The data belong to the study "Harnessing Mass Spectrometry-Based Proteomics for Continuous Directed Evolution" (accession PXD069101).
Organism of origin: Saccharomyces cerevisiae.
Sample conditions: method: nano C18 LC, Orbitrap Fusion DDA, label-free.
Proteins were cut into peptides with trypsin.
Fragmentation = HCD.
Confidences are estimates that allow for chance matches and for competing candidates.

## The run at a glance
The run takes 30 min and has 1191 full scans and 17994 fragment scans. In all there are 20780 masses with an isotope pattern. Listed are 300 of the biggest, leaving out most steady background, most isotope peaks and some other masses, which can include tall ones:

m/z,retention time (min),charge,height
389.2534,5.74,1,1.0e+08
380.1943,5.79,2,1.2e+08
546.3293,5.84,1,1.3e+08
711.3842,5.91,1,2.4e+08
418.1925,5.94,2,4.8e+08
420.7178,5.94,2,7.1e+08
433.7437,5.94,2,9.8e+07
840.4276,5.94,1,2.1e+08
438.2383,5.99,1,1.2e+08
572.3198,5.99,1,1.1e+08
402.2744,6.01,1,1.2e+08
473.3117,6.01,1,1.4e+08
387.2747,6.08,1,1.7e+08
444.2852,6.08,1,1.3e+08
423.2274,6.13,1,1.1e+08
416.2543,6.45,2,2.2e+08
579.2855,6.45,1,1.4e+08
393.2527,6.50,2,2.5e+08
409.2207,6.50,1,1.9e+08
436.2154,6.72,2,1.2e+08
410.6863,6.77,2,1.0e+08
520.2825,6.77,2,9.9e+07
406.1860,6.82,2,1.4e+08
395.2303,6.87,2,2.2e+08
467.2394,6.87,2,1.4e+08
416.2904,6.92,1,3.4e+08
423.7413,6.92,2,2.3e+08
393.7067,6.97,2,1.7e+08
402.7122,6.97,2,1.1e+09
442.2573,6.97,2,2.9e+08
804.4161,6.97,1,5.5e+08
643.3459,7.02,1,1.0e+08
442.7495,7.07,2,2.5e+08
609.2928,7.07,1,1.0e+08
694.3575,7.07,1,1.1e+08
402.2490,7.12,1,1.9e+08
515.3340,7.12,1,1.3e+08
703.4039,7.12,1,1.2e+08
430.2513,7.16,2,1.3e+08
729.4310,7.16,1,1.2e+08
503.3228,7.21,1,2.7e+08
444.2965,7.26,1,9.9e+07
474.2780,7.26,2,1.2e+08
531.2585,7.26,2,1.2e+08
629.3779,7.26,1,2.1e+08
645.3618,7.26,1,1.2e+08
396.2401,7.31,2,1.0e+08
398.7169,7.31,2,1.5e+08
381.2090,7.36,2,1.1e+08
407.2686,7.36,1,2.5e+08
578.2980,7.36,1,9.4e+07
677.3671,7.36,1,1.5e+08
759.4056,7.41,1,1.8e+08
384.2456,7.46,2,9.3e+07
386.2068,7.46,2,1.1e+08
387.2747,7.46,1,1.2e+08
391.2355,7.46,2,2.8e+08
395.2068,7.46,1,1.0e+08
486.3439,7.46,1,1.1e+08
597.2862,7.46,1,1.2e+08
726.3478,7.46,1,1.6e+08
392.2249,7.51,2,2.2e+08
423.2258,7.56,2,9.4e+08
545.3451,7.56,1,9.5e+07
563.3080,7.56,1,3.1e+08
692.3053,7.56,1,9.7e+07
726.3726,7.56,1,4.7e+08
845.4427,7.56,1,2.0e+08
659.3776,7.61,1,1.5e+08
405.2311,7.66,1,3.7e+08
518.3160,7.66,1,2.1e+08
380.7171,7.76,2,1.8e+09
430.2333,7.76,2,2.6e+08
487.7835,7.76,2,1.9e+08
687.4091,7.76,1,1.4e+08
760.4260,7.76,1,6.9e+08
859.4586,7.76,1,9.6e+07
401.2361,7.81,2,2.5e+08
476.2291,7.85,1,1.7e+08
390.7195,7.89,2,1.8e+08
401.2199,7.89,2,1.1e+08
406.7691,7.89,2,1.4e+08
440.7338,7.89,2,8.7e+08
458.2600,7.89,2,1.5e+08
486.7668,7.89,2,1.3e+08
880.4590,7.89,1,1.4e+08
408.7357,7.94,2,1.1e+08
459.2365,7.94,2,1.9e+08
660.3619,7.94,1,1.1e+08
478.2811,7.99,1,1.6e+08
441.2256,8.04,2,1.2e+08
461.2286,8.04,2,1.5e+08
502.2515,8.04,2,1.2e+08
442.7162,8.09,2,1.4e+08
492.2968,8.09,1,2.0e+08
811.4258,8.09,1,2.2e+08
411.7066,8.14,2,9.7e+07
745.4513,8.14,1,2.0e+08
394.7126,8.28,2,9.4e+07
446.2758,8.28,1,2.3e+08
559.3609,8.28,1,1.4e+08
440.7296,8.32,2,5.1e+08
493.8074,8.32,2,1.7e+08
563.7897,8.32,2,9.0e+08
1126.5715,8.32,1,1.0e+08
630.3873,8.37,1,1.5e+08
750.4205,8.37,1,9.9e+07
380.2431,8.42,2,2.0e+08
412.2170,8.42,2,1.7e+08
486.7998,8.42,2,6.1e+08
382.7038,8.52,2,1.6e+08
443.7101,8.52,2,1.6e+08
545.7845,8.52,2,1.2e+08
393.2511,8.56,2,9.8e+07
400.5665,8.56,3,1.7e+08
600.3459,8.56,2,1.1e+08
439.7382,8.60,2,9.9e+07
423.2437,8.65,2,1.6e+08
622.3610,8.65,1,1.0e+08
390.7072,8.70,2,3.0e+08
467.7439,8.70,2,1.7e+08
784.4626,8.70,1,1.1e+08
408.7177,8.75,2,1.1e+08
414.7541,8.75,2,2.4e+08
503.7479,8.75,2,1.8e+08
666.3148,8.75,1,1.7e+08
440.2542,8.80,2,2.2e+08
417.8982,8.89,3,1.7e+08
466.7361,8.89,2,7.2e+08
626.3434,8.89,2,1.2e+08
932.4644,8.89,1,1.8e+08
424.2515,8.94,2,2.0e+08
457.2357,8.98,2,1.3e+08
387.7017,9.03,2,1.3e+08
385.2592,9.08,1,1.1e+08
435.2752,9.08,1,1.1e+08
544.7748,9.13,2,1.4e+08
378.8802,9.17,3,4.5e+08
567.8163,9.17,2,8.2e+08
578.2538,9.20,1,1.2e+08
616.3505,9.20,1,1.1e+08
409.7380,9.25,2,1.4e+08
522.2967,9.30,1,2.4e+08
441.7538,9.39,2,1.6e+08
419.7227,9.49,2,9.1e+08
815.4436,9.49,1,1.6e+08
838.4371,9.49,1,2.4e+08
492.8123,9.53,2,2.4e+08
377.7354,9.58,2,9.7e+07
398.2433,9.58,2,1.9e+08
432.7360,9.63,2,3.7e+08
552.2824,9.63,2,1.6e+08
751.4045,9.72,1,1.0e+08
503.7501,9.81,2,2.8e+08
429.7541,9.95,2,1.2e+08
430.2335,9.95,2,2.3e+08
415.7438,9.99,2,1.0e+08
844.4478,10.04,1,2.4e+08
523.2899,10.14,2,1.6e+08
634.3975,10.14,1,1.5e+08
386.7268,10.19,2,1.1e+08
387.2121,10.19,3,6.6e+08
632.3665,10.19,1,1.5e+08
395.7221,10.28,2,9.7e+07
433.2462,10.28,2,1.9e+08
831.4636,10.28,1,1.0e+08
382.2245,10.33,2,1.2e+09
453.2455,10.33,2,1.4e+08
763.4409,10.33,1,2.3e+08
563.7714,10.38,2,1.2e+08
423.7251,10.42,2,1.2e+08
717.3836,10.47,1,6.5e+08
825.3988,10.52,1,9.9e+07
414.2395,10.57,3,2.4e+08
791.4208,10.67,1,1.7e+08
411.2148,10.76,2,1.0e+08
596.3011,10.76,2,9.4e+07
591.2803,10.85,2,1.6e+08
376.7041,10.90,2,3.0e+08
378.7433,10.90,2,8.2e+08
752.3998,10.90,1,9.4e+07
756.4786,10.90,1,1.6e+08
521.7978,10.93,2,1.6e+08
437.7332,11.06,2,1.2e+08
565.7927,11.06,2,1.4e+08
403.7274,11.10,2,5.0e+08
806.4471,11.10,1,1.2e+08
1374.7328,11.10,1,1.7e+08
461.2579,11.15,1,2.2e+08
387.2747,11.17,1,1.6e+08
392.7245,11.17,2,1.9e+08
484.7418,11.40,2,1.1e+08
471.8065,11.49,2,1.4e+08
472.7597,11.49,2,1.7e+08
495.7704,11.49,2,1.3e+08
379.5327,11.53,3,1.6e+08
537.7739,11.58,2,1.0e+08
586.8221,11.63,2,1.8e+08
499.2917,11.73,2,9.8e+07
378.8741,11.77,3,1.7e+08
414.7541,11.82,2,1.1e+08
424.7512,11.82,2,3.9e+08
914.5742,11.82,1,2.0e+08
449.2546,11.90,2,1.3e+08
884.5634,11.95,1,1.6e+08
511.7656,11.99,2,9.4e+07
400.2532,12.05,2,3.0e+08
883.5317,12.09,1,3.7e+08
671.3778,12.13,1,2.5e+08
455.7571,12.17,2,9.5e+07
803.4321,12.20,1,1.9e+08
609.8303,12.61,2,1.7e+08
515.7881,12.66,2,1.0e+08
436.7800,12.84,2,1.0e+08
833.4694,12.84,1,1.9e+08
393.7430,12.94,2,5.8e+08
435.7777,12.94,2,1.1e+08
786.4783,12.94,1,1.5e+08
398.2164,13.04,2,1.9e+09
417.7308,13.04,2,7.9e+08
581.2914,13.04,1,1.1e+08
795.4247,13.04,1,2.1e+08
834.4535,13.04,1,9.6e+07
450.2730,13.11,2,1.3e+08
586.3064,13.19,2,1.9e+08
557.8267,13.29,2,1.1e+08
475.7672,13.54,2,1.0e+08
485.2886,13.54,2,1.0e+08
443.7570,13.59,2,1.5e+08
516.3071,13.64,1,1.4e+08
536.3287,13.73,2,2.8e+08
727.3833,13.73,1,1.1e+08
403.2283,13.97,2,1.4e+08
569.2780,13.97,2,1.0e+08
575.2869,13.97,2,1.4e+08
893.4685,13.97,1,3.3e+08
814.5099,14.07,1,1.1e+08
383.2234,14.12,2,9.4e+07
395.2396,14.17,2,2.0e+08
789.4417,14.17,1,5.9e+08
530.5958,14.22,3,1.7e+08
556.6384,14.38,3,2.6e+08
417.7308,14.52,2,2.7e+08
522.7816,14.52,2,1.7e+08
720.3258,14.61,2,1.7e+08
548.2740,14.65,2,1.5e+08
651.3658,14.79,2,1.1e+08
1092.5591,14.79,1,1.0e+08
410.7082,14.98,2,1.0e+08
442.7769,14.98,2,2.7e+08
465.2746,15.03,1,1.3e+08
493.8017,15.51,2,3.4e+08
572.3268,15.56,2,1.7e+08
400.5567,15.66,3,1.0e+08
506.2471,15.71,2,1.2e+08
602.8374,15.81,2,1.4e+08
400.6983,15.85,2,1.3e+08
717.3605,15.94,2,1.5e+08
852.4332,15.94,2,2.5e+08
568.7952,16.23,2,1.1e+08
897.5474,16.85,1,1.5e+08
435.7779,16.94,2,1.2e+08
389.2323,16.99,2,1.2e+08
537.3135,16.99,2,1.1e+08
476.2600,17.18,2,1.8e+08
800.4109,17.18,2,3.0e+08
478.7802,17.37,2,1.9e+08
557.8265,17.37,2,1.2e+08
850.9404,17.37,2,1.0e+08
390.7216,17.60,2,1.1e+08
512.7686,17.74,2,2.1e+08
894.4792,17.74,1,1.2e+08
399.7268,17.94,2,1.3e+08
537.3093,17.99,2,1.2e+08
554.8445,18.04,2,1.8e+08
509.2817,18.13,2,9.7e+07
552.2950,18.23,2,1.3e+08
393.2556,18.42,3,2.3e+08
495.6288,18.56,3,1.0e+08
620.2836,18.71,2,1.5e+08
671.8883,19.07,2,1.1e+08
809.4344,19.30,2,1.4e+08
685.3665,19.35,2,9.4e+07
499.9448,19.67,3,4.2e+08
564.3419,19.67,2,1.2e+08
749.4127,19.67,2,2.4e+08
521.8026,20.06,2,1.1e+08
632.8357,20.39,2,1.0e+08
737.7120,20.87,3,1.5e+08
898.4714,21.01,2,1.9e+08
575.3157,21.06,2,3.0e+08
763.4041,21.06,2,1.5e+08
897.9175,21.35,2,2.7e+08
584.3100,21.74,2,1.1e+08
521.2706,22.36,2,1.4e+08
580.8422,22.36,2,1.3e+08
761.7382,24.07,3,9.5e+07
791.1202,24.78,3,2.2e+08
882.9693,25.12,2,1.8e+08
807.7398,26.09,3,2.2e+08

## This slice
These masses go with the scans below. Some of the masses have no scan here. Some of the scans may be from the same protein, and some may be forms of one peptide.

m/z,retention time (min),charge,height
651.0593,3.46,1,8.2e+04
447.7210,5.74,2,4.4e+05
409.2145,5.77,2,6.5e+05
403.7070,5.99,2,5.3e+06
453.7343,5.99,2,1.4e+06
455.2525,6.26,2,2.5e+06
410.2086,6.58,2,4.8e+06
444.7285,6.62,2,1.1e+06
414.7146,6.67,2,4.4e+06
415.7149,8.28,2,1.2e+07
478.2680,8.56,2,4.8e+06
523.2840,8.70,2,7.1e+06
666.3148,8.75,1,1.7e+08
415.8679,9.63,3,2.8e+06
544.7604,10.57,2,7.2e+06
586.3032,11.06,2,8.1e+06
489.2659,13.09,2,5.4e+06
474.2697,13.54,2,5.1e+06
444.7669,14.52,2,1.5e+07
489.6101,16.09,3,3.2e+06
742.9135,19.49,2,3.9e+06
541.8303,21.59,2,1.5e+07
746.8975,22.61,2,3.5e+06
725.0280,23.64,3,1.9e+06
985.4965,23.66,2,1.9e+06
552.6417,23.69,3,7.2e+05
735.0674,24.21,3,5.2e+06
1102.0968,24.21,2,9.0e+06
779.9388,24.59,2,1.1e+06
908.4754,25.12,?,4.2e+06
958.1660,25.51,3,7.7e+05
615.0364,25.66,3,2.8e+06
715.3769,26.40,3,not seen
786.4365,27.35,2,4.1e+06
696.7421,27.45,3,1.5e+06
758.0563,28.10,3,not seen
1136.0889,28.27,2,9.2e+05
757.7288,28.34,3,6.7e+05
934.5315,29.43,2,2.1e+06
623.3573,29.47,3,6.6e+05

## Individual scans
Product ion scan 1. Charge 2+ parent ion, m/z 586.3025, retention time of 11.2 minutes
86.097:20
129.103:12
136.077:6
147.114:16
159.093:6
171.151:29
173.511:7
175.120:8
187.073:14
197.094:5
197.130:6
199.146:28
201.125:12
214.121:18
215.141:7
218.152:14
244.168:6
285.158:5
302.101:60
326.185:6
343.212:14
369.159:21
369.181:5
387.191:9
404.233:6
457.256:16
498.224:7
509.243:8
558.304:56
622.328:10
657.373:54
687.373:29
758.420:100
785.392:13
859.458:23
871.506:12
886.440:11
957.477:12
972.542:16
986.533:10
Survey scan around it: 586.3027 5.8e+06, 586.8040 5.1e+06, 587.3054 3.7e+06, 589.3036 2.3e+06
Sequence: VNATYLC[Carbamidomethyl]TTK isolated at M+1, probability 0.99
What each peak is: y1 (147.114), y4 (509.243), y5 (622.328), y6 (785.392), y7 (886.440), y8 (957.477), b2 (214.121), b3 (285.158), y1-H2O (129.103), b2-NH3 (197.094), b4-NH3 (369.181), imm L/I (86.097), imm Y (136.077)

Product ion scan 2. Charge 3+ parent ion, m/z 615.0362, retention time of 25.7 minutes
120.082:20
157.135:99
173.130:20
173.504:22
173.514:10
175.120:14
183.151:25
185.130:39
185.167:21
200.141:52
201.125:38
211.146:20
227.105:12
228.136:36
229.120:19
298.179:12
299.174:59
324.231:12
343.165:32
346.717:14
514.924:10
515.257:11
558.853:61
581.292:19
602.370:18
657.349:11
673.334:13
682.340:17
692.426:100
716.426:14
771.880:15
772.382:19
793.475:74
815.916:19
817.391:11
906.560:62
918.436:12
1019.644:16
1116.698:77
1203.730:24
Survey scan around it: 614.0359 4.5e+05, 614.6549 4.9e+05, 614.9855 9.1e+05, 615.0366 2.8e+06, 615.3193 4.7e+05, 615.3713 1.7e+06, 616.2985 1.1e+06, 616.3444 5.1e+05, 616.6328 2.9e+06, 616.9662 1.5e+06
Sequence: AINIDLSPILTPAHVIR, probability 0.99
What each peak is: y1 (175.120), y6 (692.426), y6^2+ (346.717), y7 (793.475), y8 (906.560), y9 (1019.644), y10 (1116.698), y10^2+ (558.853), y11 (1203.730), y11^2+ (602.370), y13^2+ (716.426), b2 (185.130), b3 (299.174), a2 (157.135), int. LS-CO (173.130), int. PI-CO (183.151), int. IN-CO (200.141), int. LS (201.125), int. PI (211.146), int. IN (228.136), int. ID (229.120), int. LSP (298.179), int. PIL (324.231), int. NID (343.165)

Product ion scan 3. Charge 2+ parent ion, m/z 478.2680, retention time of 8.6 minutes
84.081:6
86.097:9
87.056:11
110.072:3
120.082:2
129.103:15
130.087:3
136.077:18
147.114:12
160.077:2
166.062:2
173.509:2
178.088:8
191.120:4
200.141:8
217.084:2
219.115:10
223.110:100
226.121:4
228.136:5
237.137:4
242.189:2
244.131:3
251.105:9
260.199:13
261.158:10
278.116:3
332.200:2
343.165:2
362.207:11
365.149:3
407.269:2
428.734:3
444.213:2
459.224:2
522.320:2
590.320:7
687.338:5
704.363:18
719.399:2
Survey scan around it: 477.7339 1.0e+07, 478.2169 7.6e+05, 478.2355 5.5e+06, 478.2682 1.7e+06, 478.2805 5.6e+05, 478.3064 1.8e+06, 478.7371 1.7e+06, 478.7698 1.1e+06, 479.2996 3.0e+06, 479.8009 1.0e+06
Sequence: VHVTDLSGK, probability 0.35
What each peak is: y1 (147.114), y7 (719.399), y8^2+ (428.734), b2 (237.137), y1-H2O (129.103), y1-NH3 (130.087), imm K-NH3 (84.081), imm L/I (86.097), imm H (110.072)

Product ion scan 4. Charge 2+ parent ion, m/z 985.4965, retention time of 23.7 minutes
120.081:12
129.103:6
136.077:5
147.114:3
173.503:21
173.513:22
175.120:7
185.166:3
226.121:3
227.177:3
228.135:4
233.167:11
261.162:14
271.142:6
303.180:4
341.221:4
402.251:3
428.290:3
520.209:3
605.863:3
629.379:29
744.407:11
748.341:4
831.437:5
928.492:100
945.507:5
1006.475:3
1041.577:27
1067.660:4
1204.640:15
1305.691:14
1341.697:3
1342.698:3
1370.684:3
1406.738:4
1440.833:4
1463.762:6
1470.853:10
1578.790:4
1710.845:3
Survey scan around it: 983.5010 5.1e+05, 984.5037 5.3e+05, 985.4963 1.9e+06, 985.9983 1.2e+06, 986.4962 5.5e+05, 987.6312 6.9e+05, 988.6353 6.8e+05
Sequence: FLMDGTTYLPSN[Deamidated]GGIVQR, probability 0.99
What each peak is: y1 (175.120), y2 (303.180), y3 (402.251), y6 (629.379), y7 (744.407), y8 (831.437), y9 (928.492), y10 (1041.577), y11 (1204.640), y12 (1305.691), y13 (1406.738), y14 (1463.762), y15 (1578.790), b2 (261.162), b7-H2O (748.341), a2 (233.167), int. VQ (228.135), int. IVQ (341.221), imm F (120.081), imm Y (136.077)

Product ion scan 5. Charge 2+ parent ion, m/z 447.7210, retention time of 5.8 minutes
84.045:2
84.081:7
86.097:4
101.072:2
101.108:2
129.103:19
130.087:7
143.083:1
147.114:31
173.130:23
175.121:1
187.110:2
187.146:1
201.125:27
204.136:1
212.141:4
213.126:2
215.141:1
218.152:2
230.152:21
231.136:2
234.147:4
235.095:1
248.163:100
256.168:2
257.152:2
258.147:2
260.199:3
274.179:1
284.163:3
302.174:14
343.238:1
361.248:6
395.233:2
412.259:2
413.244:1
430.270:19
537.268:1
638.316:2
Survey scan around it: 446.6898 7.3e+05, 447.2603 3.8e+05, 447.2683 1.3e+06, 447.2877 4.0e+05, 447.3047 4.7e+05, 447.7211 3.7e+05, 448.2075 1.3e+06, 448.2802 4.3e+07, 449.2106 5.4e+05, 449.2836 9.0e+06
Sequence: AGQTSTSSR, probability 0.90
What each peak is: y1 (175.121), y5 (537.268), y6 (638.316), a2 (101.072), imm Q-NH3 (84.045)

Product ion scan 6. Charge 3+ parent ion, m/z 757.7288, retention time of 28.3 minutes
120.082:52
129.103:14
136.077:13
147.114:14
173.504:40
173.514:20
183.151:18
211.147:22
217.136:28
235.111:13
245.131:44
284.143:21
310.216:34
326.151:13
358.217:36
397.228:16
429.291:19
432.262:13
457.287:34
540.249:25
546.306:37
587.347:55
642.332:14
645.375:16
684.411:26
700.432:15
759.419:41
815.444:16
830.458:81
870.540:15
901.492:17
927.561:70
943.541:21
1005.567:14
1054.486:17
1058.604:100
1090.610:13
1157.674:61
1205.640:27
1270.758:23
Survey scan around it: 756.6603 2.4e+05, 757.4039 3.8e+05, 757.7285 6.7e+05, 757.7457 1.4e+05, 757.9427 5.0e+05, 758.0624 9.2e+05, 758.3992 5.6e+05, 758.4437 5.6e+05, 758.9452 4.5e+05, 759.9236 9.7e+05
Sequence: SSAPWLPNNVDFIANVNGISR, probability 0.90
What each peak is: y4 (432.262), y5 (546.306), y6 (645.375), y7 (759.419), y8 (830.458), y9 (943.541), y10 (1090.610), y11 (1205.640), b6 (642.332), int. PNN (326.151), int. PWL (397.228), int. PNNVD (540.249), imm F (120.082)

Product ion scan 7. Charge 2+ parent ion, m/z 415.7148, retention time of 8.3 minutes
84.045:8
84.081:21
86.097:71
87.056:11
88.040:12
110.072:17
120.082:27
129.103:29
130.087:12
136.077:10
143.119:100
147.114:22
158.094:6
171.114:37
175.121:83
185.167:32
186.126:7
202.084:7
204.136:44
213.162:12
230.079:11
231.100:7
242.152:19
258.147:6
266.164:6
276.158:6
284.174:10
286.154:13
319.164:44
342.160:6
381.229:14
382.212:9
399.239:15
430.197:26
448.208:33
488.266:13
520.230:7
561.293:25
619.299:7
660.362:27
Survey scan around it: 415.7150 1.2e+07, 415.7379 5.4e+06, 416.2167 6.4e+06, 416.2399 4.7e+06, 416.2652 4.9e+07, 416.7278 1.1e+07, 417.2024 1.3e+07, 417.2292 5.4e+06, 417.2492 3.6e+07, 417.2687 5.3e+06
Sequence: NDIGFHK, probability 0.45
What each peak is: y1 (147.114), y2 (284.174), y4 (488.266), b2 (230.079), y1-H2O (129.103), y1-NH3 (130.087), y2-H2O (266.164), a1 (87.056), a2 (202.084), imm K-NH3 (84.081), imm L/I (86.097), imm D (88.040), imm H (110.072), imm F (120.082)

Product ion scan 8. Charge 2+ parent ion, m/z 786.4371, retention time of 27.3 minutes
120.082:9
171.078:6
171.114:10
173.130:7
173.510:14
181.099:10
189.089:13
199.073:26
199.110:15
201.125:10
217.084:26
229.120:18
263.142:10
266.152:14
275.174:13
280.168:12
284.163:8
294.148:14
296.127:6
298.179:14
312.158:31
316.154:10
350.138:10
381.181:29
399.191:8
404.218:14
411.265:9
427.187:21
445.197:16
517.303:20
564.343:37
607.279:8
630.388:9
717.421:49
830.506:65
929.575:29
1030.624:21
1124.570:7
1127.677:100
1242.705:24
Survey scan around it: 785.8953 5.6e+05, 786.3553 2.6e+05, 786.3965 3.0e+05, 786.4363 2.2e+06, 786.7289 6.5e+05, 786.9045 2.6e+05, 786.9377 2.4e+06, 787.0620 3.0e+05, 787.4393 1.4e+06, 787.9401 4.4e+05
Sequence: ESLDPTVISIIEGAK, probability 0.99
What each peak is: y3 (275.174), y4 (404.218), y5 (517.303), y6 (630.388), y7 (717.421), y8 (830.506), y9 (929.575), y10 (1030.624), y11 (1127.677), y11^2+ (564.343), y12 (1242.705), b2 (217.084), b4 (445.197), y2-NH3 (201.125), b2-H2O (199.073), b3-H2O (312.158), b4-H2O (427.187), a2 (189.089), int. PT-CO (171.114), int. PT-H2O (181.099), int. PT (199.110), int. LD (229.120), int. PTV-H2O (280.168), int. PTV (298.179), int. SLD (316.154), int. PTVI (411.265)

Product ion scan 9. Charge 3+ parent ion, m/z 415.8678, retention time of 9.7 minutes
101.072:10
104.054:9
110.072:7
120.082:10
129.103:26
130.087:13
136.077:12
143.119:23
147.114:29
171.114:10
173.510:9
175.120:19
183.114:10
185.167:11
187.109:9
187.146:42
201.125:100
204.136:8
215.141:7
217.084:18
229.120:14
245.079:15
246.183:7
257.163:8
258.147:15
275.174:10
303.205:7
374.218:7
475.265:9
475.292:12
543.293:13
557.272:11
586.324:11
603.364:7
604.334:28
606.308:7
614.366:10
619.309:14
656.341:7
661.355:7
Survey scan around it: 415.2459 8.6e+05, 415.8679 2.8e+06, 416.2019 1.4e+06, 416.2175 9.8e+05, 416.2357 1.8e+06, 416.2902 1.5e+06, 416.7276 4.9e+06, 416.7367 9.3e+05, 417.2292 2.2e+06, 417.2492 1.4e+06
Sequence: TIDEMVGHSEK, probability 0.80
What each peak is: y1 (147.114), y5 (557.272), y6 (656.341), b2 (215.141), y1-H2O (129.103), y1-NH3 (130.087), y2-H2O (258.147), a2 (187.146), imm M (104.054), imm H (110.072)

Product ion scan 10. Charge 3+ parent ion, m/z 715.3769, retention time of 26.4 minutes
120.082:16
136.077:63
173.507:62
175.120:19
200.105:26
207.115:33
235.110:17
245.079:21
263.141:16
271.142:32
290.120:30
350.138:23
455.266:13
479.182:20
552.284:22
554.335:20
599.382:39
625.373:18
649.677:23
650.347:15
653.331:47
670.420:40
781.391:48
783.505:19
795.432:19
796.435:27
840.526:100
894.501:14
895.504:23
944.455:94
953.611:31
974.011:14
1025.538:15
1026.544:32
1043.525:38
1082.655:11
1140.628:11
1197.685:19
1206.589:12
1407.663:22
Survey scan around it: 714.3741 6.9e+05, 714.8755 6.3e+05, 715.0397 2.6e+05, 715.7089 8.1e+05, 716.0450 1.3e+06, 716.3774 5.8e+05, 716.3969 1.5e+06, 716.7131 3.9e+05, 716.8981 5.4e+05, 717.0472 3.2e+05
Sequence: unidentified

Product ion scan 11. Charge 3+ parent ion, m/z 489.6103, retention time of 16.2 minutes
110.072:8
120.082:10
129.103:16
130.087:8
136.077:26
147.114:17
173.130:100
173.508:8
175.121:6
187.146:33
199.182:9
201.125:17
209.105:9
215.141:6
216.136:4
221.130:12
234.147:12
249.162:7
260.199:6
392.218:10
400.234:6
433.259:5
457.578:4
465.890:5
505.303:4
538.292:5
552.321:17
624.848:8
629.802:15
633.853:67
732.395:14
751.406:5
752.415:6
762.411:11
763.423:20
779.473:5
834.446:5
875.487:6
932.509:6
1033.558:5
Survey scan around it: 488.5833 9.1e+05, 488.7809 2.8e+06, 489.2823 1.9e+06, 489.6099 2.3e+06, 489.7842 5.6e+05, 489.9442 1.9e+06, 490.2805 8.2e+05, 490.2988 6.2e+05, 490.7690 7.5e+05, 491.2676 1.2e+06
Sequence: SLYIRPTMIGTSK, probability 0.99
What each peak is: y1 (147.114), y2 (234.147), y4 (392.218), y5 (505.303), y8 (834.446), y10^2+ (552.321), y11^2+ (633.853), b2 (201.125), y1-H2O (129.103), y1-NH3 (130.087), y2-H2O (216.136), y11-H2O^2+ (624.848), a2 (173.130), int. YIR (433.259), imm Y (136.077)

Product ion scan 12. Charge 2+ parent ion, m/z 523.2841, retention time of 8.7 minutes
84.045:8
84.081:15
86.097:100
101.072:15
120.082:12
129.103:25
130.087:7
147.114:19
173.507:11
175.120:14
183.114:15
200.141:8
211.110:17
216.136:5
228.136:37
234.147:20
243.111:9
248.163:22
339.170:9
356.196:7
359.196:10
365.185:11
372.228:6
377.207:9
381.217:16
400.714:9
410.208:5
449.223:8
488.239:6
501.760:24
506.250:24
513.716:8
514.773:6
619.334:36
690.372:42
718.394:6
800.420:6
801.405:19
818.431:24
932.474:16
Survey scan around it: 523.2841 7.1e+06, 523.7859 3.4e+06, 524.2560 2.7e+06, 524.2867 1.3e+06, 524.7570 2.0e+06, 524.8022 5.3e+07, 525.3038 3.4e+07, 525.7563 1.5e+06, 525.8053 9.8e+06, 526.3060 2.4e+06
Sequence: LNQALEETK, probability 0.99
What each peak is: y1 (147.114), y2 (248.163), y3 (377.207), y4 (506.250), y5 (619.334), y6 (690.372), y7 (818.431), y8 (932.474), b2 (228.136), b3 (356.196), y1-H2O (129.103), y1-NH3 (130.087), y3-H2O (359.196), y4-H2O (488.239), y7-H2O (800.420), y7-NH3 (801.405), y7-H2O^2+ (400.714), b2-NH3 (211.110), b3-NH3 (339.170), b4-NH3 (410.208), a2 (200.141), p-NH3^2+ (514.773), int. NQ (243.111), imm E-H2O (84.045), imm K-NH3 (84.081), imm L/I (86.097), imm Q (101.072)

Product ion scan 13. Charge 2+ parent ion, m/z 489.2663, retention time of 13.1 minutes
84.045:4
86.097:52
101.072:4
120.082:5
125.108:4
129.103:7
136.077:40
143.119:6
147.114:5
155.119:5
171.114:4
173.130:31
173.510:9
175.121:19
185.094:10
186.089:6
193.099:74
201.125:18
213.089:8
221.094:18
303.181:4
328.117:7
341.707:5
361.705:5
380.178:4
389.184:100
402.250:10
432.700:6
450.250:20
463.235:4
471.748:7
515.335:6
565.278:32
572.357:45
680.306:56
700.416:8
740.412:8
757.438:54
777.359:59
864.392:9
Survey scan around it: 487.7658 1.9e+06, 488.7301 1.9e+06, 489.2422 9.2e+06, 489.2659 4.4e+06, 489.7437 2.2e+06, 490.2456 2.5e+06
Sequence: GYGQGLNLR, probability 0.99
What each peak is: y1 (175.121), y3 (402.250), y4 (515.335), y5 (572.357), y6 (700.416), y7 (757.438), b2 (221.094), y7-NH3 (740.412), a2 (193.099), int. GL-CO (143.119), int. GL (171.114), int. GQ (186.089), imm Q-NH3 (84.045), imm L/I (86.097), imm Q (101.072), imm Y (136.077)

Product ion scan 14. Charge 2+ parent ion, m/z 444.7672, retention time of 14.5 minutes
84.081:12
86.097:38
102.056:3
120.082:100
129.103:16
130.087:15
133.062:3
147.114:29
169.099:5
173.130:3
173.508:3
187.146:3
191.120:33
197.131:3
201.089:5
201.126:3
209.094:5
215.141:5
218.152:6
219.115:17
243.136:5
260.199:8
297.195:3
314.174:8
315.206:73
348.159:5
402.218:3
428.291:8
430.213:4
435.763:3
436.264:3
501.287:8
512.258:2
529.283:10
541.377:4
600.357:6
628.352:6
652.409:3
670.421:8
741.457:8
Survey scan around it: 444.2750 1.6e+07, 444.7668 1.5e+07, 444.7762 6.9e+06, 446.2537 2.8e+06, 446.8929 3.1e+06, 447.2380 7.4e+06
Sequence: FAEIIPAK, probability 0.99
What each peak is: y1 (147.114), y2 (218.152), y3 (315.206), y4 (428.291), y5 (541.377), y6 (670.421), y7 (741.457), b2 (219.115), b3 (348.159), y1-H2O (129.103), y1-NH3 (130.087), y2-NH3 (201.126), y3-H2O (297.195), y6-H2O (652.409), a2 (191.120), p-H2O^2+ (435.763), int. PA (169.099), int. AE (201.089), int. EI-CO (215.141), int. EI (243.136), int. AEI (314.174), imm K-NH3 (84.081), imm L/I (86.097), imm E (102.056), imm F (120.082), p-H2O^2+ M+1 (436.264)

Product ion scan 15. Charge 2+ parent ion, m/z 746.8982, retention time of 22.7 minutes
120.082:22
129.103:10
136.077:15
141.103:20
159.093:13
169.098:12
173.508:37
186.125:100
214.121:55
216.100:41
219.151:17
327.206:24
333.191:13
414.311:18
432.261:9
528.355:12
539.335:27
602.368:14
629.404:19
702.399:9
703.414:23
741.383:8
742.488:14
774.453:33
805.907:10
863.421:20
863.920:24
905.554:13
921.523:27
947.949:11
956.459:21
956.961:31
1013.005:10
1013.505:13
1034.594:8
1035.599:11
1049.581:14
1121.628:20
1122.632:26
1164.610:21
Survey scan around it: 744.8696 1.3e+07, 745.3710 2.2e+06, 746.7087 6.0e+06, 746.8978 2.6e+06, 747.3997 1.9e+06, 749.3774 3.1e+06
Sequence: TNLDQFATGLVGTR, probability 0.99
What each peak is: y3 (333.191), y4 (432.261), y6 (602.368), y7 (703.414), y8 (774.453), y9 (921.523), y10 (1049.581), y11 (1164.610), b2 (216.100), int. GLVG (327.206), imm F (120.082)

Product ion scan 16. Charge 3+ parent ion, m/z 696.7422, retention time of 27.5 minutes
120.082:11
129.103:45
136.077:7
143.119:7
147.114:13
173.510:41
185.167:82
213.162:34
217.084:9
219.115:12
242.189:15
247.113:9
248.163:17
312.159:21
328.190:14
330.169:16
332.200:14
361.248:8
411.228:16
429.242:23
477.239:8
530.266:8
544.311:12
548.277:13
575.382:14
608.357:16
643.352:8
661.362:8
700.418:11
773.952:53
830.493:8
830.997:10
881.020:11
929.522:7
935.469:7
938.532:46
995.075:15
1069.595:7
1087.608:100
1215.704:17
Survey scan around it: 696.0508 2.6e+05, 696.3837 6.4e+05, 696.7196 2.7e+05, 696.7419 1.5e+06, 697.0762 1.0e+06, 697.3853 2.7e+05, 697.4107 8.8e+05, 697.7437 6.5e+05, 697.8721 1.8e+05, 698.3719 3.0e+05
Sequence: VLDTIFALKPSNVDTLLTK, probability 0.99
What each peak is: y1 (147.114), y2 (248.163), y3 (361.248), y5 (575.382), y10 (1087.608), y10^2+ (544.311), y11 (1215.704), y11^2+ (608.357), y13^2+ (700.418), y14^2+ (773.952), y15^2+ (830.493), y16^2+ (881.020), y17^2+ (938.532), y18^2+ (995.075), b2 (213.162), b3 (328.190), b4 (429.242), y1-H2O (129.103), y10-H2O (1069.595), y17-H2O^2+ (929.522), b4-H2O (411.228), a2 (185.167), int. DT (217.084), int. FA (219.115), int. LK (242.189), int. LDT-H2O (312.159), int. LDT (330.169), int. IFA (332.200), int. DTIF (477.239), imm F (120.082), y15^2+ M+1 (830.997)

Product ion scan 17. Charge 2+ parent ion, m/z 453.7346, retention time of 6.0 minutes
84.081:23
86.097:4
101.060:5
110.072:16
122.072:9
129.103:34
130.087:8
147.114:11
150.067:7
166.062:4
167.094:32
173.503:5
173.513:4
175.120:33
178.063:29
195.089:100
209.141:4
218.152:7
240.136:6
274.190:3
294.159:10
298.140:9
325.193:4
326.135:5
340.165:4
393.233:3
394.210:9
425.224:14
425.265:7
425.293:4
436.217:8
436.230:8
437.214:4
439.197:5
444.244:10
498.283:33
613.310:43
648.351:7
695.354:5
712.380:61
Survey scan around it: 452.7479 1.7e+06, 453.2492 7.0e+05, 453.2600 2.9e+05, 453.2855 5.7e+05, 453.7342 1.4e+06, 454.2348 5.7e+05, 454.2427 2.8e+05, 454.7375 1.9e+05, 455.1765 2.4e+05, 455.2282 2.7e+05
Sequence: GHVDSHVR, probability 0.99
What each peak is: y1 (175.120), y2 (274.190), y4 (498.283), y5 (613.310), y6 (712.380), y7^2+ (425.224), b2 (195.089), b3 (294.159), y6-NH3 (695.354), a2 (167.094), int. HVDS (439.197), imm H (110.072)

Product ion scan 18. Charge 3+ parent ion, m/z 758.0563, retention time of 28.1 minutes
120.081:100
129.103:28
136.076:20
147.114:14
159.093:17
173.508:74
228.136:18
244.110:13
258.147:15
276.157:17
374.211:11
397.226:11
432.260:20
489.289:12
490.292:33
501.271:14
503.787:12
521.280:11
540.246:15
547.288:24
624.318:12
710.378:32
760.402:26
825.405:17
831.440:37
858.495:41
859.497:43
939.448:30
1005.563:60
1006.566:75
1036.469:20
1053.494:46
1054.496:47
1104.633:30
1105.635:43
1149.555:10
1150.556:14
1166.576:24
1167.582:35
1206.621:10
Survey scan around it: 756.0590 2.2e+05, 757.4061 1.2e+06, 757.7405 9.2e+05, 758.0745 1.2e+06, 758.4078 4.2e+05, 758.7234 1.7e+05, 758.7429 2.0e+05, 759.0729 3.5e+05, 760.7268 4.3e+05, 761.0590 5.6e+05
Against scan 6, the neutral mass is about 0.98 Da heavier. Recurring here: that scan's y4. Shifted by that mass: that scan's y5 to 547.288, y7 to 760.402, y8 to 831.440, y11 to 1206.621.
Sequence: SSAPWLPNNVDFIANVN[Deamidated]GISR, probability 0.90
What each peak is: y4 (432.260), y5 (547.288), y7 (760.402), y8 (831.440), y11 (1206.621), y13^2+ (710.378), b6-H2O (624.318), int. GIS (258.147), int. PWL (397.226), int. PNNVD (540.246), imm F (120.081), imm W (159.093)

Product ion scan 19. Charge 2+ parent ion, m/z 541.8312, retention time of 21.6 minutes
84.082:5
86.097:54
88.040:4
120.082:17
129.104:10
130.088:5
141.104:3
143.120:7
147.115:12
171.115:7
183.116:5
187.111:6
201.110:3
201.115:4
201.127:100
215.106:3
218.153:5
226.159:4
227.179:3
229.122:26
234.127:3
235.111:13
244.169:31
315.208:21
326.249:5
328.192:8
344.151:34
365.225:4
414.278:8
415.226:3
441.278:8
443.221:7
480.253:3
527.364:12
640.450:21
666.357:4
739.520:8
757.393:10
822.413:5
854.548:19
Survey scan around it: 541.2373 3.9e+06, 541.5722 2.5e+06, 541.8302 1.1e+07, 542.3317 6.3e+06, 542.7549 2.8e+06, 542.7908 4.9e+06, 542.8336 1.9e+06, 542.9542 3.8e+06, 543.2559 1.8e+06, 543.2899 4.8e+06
Sequence: DLDVILVAPK, probability 0.99
What each peak is: y1 (147.115), y2 (244.169), y3 (315.208), y4 (414.278), y5 (527.364), y6 (640.450), y7 (739.520), y8 (854.548), b2 (229.122), b3 (344.151), b4 (443.221), y1-H2O (129.104), y1-NH3 (130.088), y2-H2O (226.159), a1 (88.040), a2 (201.127), a4 (415.226), int. VA-CO (143.120), int. VA (171.115), int. DV-CO (187.111), int. DV (215.106), int. IL (227.179), int. VIL (326.249), int. LDV (328.192), int. LDVI (441.278), imm K-NH3 (84.082), imm L/I (86.097)

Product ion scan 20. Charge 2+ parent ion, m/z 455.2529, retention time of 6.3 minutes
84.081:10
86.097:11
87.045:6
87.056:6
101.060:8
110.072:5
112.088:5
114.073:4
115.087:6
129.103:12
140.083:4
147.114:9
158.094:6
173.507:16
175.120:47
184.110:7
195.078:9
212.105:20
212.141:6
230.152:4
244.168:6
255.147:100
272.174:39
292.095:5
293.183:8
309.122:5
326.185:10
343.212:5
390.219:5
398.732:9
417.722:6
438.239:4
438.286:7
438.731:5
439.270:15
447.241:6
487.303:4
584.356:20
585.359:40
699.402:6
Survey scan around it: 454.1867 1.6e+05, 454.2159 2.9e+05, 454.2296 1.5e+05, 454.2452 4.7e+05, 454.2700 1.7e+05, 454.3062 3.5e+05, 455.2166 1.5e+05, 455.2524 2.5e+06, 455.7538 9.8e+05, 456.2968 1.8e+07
Sequence: NPNPSKPR, probability 0.99
What each peak is: y1 (175.120), y2 (272.174), y4 (487.303), y5 (584.356), b2 (212.105), y1-NH3 (158.094), y2-NH3 (255.147), b2-NH3 (195.078), b3-NH3 (309.122), a1 (87.056), a2 (184.110), imm K-NH3 (84.081), imm R-NH3 (112.088)

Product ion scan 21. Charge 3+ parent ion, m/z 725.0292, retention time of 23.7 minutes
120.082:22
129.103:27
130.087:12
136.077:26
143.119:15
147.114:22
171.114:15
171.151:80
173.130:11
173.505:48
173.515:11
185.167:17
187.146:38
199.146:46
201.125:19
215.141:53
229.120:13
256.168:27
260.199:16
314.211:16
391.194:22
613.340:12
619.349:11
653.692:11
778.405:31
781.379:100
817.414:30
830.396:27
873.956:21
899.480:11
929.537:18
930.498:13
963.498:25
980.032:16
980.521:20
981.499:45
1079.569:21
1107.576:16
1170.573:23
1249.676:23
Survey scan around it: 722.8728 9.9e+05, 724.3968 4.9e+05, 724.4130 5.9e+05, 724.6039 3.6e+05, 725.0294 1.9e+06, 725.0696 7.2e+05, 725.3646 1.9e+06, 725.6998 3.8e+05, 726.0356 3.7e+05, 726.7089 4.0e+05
Sequence: IEELQYDSTLSLPSSEFSK, probability 0.60
What each peak is: y1 (147.114), y7 (781.379), y7^2+ (391.194), y9 (981.499), y1-H2O (129.103), y1-NH3 (130.087), a2 (215.141), imm F (120.082), imm Y (136.077)

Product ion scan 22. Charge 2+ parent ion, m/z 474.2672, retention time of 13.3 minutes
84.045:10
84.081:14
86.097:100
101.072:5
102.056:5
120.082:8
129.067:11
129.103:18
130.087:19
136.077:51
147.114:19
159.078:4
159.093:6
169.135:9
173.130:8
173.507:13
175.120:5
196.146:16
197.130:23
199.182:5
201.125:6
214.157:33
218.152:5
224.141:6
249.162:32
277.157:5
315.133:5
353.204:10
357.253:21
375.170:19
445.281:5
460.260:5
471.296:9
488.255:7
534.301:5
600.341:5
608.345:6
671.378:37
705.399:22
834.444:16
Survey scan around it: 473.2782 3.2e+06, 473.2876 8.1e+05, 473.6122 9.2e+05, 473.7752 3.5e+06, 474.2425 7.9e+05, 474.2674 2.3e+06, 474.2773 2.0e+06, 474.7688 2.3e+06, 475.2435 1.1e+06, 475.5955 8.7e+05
Sequence: LYAENPLK, probability 0.99
What each peak is: y1 (147.114), y3 (357.253), y4 (471.296), y5 (600.341), y6 (671.378), y7 (834.444), b2 (277.157), y1-H2O (129.103), y1-NH3 (130.087), a2 (249.162), int. AEN (315.133), imm E-H2O (84.045), imm K-NH3 (84.081), imm L/I (86.097), imm E (102.056), imm Y (136.077)

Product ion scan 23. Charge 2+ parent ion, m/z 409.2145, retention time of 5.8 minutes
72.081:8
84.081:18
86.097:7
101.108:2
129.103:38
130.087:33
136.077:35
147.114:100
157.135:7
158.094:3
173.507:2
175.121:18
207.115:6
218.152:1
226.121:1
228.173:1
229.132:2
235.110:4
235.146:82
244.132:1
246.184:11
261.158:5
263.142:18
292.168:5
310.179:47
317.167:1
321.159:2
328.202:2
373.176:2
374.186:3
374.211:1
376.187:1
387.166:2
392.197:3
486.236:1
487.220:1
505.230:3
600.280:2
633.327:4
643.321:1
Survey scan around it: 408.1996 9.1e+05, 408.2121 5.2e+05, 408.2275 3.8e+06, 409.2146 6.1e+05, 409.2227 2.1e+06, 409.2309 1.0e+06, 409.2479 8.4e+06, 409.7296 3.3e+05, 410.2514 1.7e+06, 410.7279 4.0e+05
Sequence: RDDVNAK, probability 0.98
What each peak is: y1 (147.114), y2 (218.152), b3 (387.166), b4 (486.236), b5 (600.280), y1-H2O (129.103), y1-NH3 (130.087), b4-NH3^2+ (235.110), imm V (72.081), imm K-NH3 (84.081), imm K (101.108)

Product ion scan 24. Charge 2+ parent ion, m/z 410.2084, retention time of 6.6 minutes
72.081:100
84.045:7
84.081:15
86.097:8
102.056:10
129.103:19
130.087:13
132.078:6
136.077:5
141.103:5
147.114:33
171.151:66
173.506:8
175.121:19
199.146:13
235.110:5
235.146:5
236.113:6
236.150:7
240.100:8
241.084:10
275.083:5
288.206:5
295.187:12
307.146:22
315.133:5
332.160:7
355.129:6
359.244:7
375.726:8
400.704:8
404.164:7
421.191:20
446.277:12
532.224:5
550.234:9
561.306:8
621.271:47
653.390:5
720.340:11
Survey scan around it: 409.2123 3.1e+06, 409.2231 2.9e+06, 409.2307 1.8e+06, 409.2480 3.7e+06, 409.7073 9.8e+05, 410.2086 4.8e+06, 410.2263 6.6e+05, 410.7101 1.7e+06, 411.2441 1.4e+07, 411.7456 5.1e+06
Sequence: VVAENC[Carbamidomethyl]K, probability 0.99
What each peak is: y1 (147.114), y2 (307.146), y3 (421.191), y4 (550.234), y5 (621.271), y6 (720.340), b2 (199.146), y1-H2O (129.103), y1-NH3 (130.087), y3-NH3 (404.164), y4-H2O (532.224), a2 (171.151), int. NC[Carbamidomethyl] (275.083), int. AEN (315.133), imm V (72.081), imm E-H2O (84.045), imm K-NH3 (84.081), imm E (102.056)

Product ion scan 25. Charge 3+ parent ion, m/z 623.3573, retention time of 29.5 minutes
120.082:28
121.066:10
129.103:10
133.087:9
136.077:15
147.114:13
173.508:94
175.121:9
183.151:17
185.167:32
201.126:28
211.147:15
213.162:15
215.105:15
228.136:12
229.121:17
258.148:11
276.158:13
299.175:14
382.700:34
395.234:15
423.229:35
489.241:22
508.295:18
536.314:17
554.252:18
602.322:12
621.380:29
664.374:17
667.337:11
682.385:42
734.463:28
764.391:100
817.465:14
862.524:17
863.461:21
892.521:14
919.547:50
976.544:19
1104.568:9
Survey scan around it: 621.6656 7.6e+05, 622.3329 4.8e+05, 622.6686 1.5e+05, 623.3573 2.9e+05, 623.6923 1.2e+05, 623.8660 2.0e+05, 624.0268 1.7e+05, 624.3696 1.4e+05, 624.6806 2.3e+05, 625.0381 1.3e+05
Sequence: EPTILQPLLVPLYDEK, probability 0.99
What each peak is: y1 (147.114), y2 (276.158), y4 (554.252), y5 (667.337), y6 (764.391), y6^2+ (382.700), y7 (863.461), y8 (976.544), b6 (682.385), b8 (892.521), y1-H2O (129.103), y2-H2O (258.148), b4-H2O (423.229), b5-H2O (536.314), b6-H2O (664.374), int. PL-CO (183.151), int. LV-CO (185.167), int. PL (211.147), int. LV (213.162), int. PLYD (489.241), imm Y (136.077)

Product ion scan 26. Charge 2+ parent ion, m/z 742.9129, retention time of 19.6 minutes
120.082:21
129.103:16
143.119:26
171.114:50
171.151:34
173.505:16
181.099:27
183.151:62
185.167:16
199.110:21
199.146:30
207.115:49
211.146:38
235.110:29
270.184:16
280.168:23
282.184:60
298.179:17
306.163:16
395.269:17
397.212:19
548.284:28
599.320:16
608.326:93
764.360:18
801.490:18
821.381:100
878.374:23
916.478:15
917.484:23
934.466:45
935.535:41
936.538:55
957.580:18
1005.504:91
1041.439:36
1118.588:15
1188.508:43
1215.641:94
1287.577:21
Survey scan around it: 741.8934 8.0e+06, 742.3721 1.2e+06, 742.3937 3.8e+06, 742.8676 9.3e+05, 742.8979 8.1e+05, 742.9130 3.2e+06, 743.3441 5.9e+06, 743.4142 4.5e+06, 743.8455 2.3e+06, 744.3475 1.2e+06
Sequence: GIVPIALGTDTAGSGR, probability 0.99
What each peak is: y6 (548.284), y8 (764.360), y9 (821.381), y10 (934.466), y11 (1005.504), y12 (1118.588), y13 (1215.641), y13^2+ (608.326), b2 (171.114), b3 (270.184), y13-H2O^2+ (599.320), a2 (143.119), int. PI-CO (183.151), int. PI (211.146), int. PIA (282.184), int. PIAL (395.269)

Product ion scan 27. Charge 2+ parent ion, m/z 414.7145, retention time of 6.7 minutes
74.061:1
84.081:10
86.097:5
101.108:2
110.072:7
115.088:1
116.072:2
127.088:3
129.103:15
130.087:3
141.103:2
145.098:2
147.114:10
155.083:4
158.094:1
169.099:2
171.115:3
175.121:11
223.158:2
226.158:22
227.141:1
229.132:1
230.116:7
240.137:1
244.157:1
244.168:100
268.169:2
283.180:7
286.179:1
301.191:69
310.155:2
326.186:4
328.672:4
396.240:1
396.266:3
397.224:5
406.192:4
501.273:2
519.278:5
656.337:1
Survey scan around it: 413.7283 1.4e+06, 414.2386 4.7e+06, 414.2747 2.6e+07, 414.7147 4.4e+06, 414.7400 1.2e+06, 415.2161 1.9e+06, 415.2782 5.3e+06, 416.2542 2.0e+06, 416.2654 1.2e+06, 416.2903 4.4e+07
Sequence: TAHIAC[Carbamidomethyl]R, probability 0.65
What each peak is: y1 (175.121), y3 (406.192), y4 (519.278), y5 (656.337), y5^2+ (328.672), b3 (310.155), y1-NH3 (158.094), b2-H2O (155.083), a1 (74.061), a2 (145.098), imm L/I (86.097), imm H (110.072)

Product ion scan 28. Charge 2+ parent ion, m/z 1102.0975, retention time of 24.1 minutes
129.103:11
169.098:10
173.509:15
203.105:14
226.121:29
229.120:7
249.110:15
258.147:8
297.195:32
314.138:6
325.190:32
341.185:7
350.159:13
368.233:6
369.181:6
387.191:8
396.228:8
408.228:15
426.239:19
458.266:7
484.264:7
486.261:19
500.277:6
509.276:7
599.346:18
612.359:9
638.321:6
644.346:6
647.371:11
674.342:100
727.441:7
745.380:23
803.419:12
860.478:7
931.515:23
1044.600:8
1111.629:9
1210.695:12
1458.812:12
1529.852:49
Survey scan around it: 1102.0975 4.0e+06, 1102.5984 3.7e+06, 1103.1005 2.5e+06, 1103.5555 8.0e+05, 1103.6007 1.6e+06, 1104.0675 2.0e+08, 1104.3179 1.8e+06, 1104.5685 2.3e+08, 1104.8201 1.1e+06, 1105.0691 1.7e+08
Sequence: VETGVIKPGMVVTFAPAGVTTE, probability 0.99
What each peak is: y2 (249.110), y3 (350.159), y7 (674.342), y8 (745.380), b2 (229.120), b4 (387.191), b5 (486.261), b6 (599.346), b7 (727.441), b11 (1111.629), b12 (1210.695), b14 (1458.812), b15 (1529.852), b4-H2O (369.181), b13-H2O^2+ (647.371), a5 (458.266), int. AP (169.098), int. TT (203.105), int. PAG (226.121), int. TGV (258.147), int. PAGV (325.190), int. PAGVT (426.239), int. PGMVV (484.264)

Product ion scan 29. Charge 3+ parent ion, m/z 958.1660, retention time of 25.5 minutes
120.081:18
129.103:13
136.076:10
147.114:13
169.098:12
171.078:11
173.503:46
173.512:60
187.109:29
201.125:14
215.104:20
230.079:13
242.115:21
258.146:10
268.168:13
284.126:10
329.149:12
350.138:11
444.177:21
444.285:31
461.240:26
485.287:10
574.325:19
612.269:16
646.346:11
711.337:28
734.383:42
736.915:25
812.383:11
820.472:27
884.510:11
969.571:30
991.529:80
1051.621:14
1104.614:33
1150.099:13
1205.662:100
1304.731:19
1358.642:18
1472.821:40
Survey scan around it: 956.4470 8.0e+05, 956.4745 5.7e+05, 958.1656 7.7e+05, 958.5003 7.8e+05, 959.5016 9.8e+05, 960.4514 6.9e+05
Sequence: unknown

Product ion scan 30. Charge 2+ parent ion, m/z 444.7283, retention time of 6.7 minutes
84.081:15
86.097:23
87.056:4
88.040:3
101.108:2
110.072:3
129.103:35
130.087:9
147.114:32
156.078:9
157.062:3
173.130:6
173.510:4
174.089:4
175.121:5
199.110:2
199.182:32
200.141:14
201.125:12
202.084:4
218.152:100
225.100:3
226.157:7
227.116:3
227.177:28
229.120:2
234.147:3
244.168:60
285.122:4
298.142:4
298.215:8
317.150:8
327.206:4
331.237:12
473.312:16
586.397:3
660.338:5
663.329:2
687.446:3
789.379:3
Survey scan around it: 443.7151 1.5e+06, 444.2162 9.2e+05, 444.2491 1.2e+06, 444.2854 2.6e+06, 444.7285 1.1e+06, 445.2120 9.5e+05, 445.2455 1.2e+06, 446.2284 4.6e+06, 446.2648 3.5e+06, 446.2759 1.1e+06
Sequence: VEDANAAAK, probability 0.98
What each peak is: y1 (147.114), y2 (218.152), y7 (660.338), y8 (789.379), b2 (229.120), y1-H2O (129.103), y1-NH3 (130.087), y2-H2O (200.141), a2 (201.125), imm K-NH3 (84.081), imm N (87.056), imm D (88.040), imm K (101.108)

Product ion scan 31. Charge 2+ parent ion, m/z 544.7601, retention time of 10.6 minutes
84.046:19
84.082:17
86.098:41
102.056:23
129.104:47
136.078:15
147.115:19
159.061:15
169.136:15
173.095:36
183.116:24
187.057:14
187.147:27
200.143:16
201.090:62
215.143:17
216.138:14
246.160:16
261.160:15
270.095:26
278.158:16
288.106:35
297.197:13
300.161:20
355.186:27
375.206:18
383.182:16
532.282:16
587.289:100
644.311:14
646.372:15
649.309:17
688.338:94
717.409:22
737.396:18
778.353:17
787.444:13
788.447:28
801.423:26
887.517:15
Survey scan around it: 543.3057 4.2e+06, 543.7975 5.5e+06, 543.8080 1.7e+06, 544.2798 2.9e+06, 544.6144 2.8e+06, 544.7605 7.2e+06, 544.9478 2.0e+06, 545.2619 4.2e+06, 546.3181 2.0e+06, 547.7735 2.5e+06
Sequence: AEEEKHAM[Oxidation]K, probability 0.85
What each peak is: y1 (147.115), b2 (201.090), a2 (173.095), imm E-H2O (84.046), imm K-NH3 (84.082), imm E (102.056)

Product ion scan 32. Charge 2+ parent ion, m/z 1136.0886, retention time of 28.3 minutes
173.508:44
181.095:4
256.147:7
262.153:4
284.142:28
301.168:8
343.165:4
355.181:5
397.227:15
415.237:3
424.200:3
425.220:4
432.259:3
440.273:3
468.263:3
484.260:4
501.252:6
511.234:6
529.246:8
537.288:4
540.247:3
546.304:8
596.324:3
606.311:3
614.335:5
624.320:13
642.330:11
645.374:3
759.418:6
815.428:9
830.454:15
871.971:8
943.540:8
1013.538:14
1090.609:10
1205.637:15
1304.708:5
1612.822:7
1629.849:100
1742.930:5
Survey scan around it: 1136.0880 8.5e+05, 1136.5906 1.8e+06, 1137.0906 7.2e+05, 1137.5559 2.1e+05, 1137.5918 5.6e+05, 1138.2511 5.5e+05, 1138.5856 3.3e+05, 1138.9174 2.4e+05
The same neutral mass as scan 6, in a different charge state and at about the same time. Shared peaks include that scan's y4, y5, y6, y7, y8, y9, y10 and y11.
Sequence: SSAPWLPNNVDFIANVNGISR, probability 0.99
What each peak is: y2 (262.153), y4 (432.259), y5 (546.304), y6 (645.374), y7 (759.418), y8 (830.454), y9 (943.540), y10 (1090.609), y11 (1205.637), y12 (1304.708), y15 (1629.849), y15^2+ (815.428), y16 (1742.930), y16^2+ (871.971), y18^2+ (1013.538), b4 (343.165), b5 (529.246), b6 (642.330), y4-NH3 (415.237), y15-NH3 (1612.822), b5-H2O (511.234), b6-H2O (624.320), a5 (501.252), a6 (614.335), int. PW-CO (256.147), int. PW (284.142), int. APW (355.181), int. PWL (397.227), int. PNNV (425.220), int. APWL (468.263), int. PNNVD (540.247)

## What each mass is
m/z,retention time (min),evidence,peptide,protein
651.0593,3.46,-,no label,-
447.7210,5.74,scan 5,AGQTSTSSR,POB3
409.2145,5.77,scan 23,RDDVNAK,GLT1
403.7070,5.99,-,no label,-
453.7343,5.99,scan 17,GHVDSHVR,GPD1
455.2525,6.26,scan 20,NPNPSKPR,BAT1
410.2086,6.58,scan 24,VVAENC[Carbamidomethyl]K,GPD1
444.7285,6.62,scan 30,VEDANAAAK,GRS1
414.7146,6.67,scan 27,TAHIAC[Carbamidomethyl]R (uncertain),"TEF1, if the peptide is right"
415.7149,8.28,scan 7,NDIGFHK (only a guess),"RPS29B, if the peptide is right"
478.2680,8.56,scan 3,VHVTDLSGK (only a guess),"RPS14A (or a close relative), if the peptide is right"
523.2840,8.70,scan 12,LNQALEETK,"DUR1,2"
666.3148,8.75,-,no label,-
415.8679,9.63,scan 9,TIDEMVGHSEK (uncertain),"GLT1, if the peptide is right"
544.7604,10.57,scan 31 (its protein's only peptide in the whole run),AEEEKHAM[Oxidation]K,BUD2 (rests on one peptide)
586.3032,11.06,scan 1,VNATYLC[Carbamidomethyl]TTK isolated at M+1,"DUR1,2"
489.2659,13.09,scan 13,GYGQGLNLR,ILV5
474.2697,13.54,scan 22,LYAENPLK,"DUR1,2"
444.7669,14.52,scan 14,FAEIIPAK,CIT1
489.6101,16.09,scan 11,SLYIRPTMIGTSK,BAT1
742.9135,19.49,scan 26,GIVPIALGTDTAGSGR,"DUR1,2"
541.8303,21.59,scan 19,DLDVILVAPK,ILV5
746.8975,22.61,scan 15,TNLDQFATGLVGTR,"DUR1,2"
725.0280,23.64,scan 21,IEELQYDSTLSLPSSEFSK (uncertain),"POL30, if the peptide is right"
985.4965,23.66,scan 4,FLMDGTTYLPSN[Deamidated]GGIVQR,GLT1
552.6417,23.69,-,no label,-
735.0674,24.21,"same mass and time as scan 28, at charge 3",VETGVIKPGMVVTFAPAGVTTE,TEF1
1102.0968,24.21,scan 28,VETGVIKPGMVVTFAPAGVTTE,TEF1
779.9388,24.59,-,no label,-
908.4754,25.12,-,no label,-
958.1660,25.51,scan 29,no label,-
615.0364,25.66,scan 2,AINIDLSPILTPAHVIR,GLT1
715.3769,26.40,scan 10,no label,-
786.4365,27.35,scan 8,ESLDPTVISIIEGAK,"DUR1,2"
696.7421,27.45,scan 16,VLDTIFALKPSNVDTLLTK,RRP12
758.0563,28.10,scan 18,SSAPWLPNNVDFIANVN[Deamidated]GISR,"DUR1,2"
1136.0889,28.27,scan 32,SSAPWLPNNVDFIANVNGISR,"DUR1,2"
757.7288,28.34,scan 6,SSAPWLPNNVDFIANVNGISR,"DUR1,2"
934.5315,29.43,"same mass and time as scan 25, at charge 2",EPTILQPLLVPLYDEK,GLT1
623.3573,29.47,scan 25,EPTILQPLLVPLYDEK,GLT1

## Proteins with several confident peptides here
- Scans 1, 6, 8, 12, 15, 18, 22, 26 and 32: 7 peptides of Urea amidolyase (DUR1,2, P32528). These scans cover residues 129-142, 172-187, 336-350, 514-523, 970-977, 1032-1040 and 1550-1570 of its 1835 residues.
- Scans 2, 4, 23 and 25: 4 peptides of Glutamate synthase [NADH] (GLT1, Q12680). These scans cover residues 182-197, 1254-1277 and 2116-2133 of its 2145 residues. Scan 9 may belong here too.
- Scans 11 and 20: 2 peptides of Branched-chain-amino-acid aminotransferase, mitochondrial (BAT1, P38891). These scans cover residues 33-40 and 157-169 of its 393 residues.
- Scans 13 and 19: 2 peptides of Ketol-acid reductoisomerase, mitochondrial (ILV5, P06168). These scans cover residues 89-97 and 188-197 of its 395 residues.
- Scans 17 and 24: 2 peptides of Glycerol-3-phosphate dehydrogenase [NAD(+)] 1 (GPD1, Q00055). These scans cover residues 52-58 and 139-146 of its 391 residues.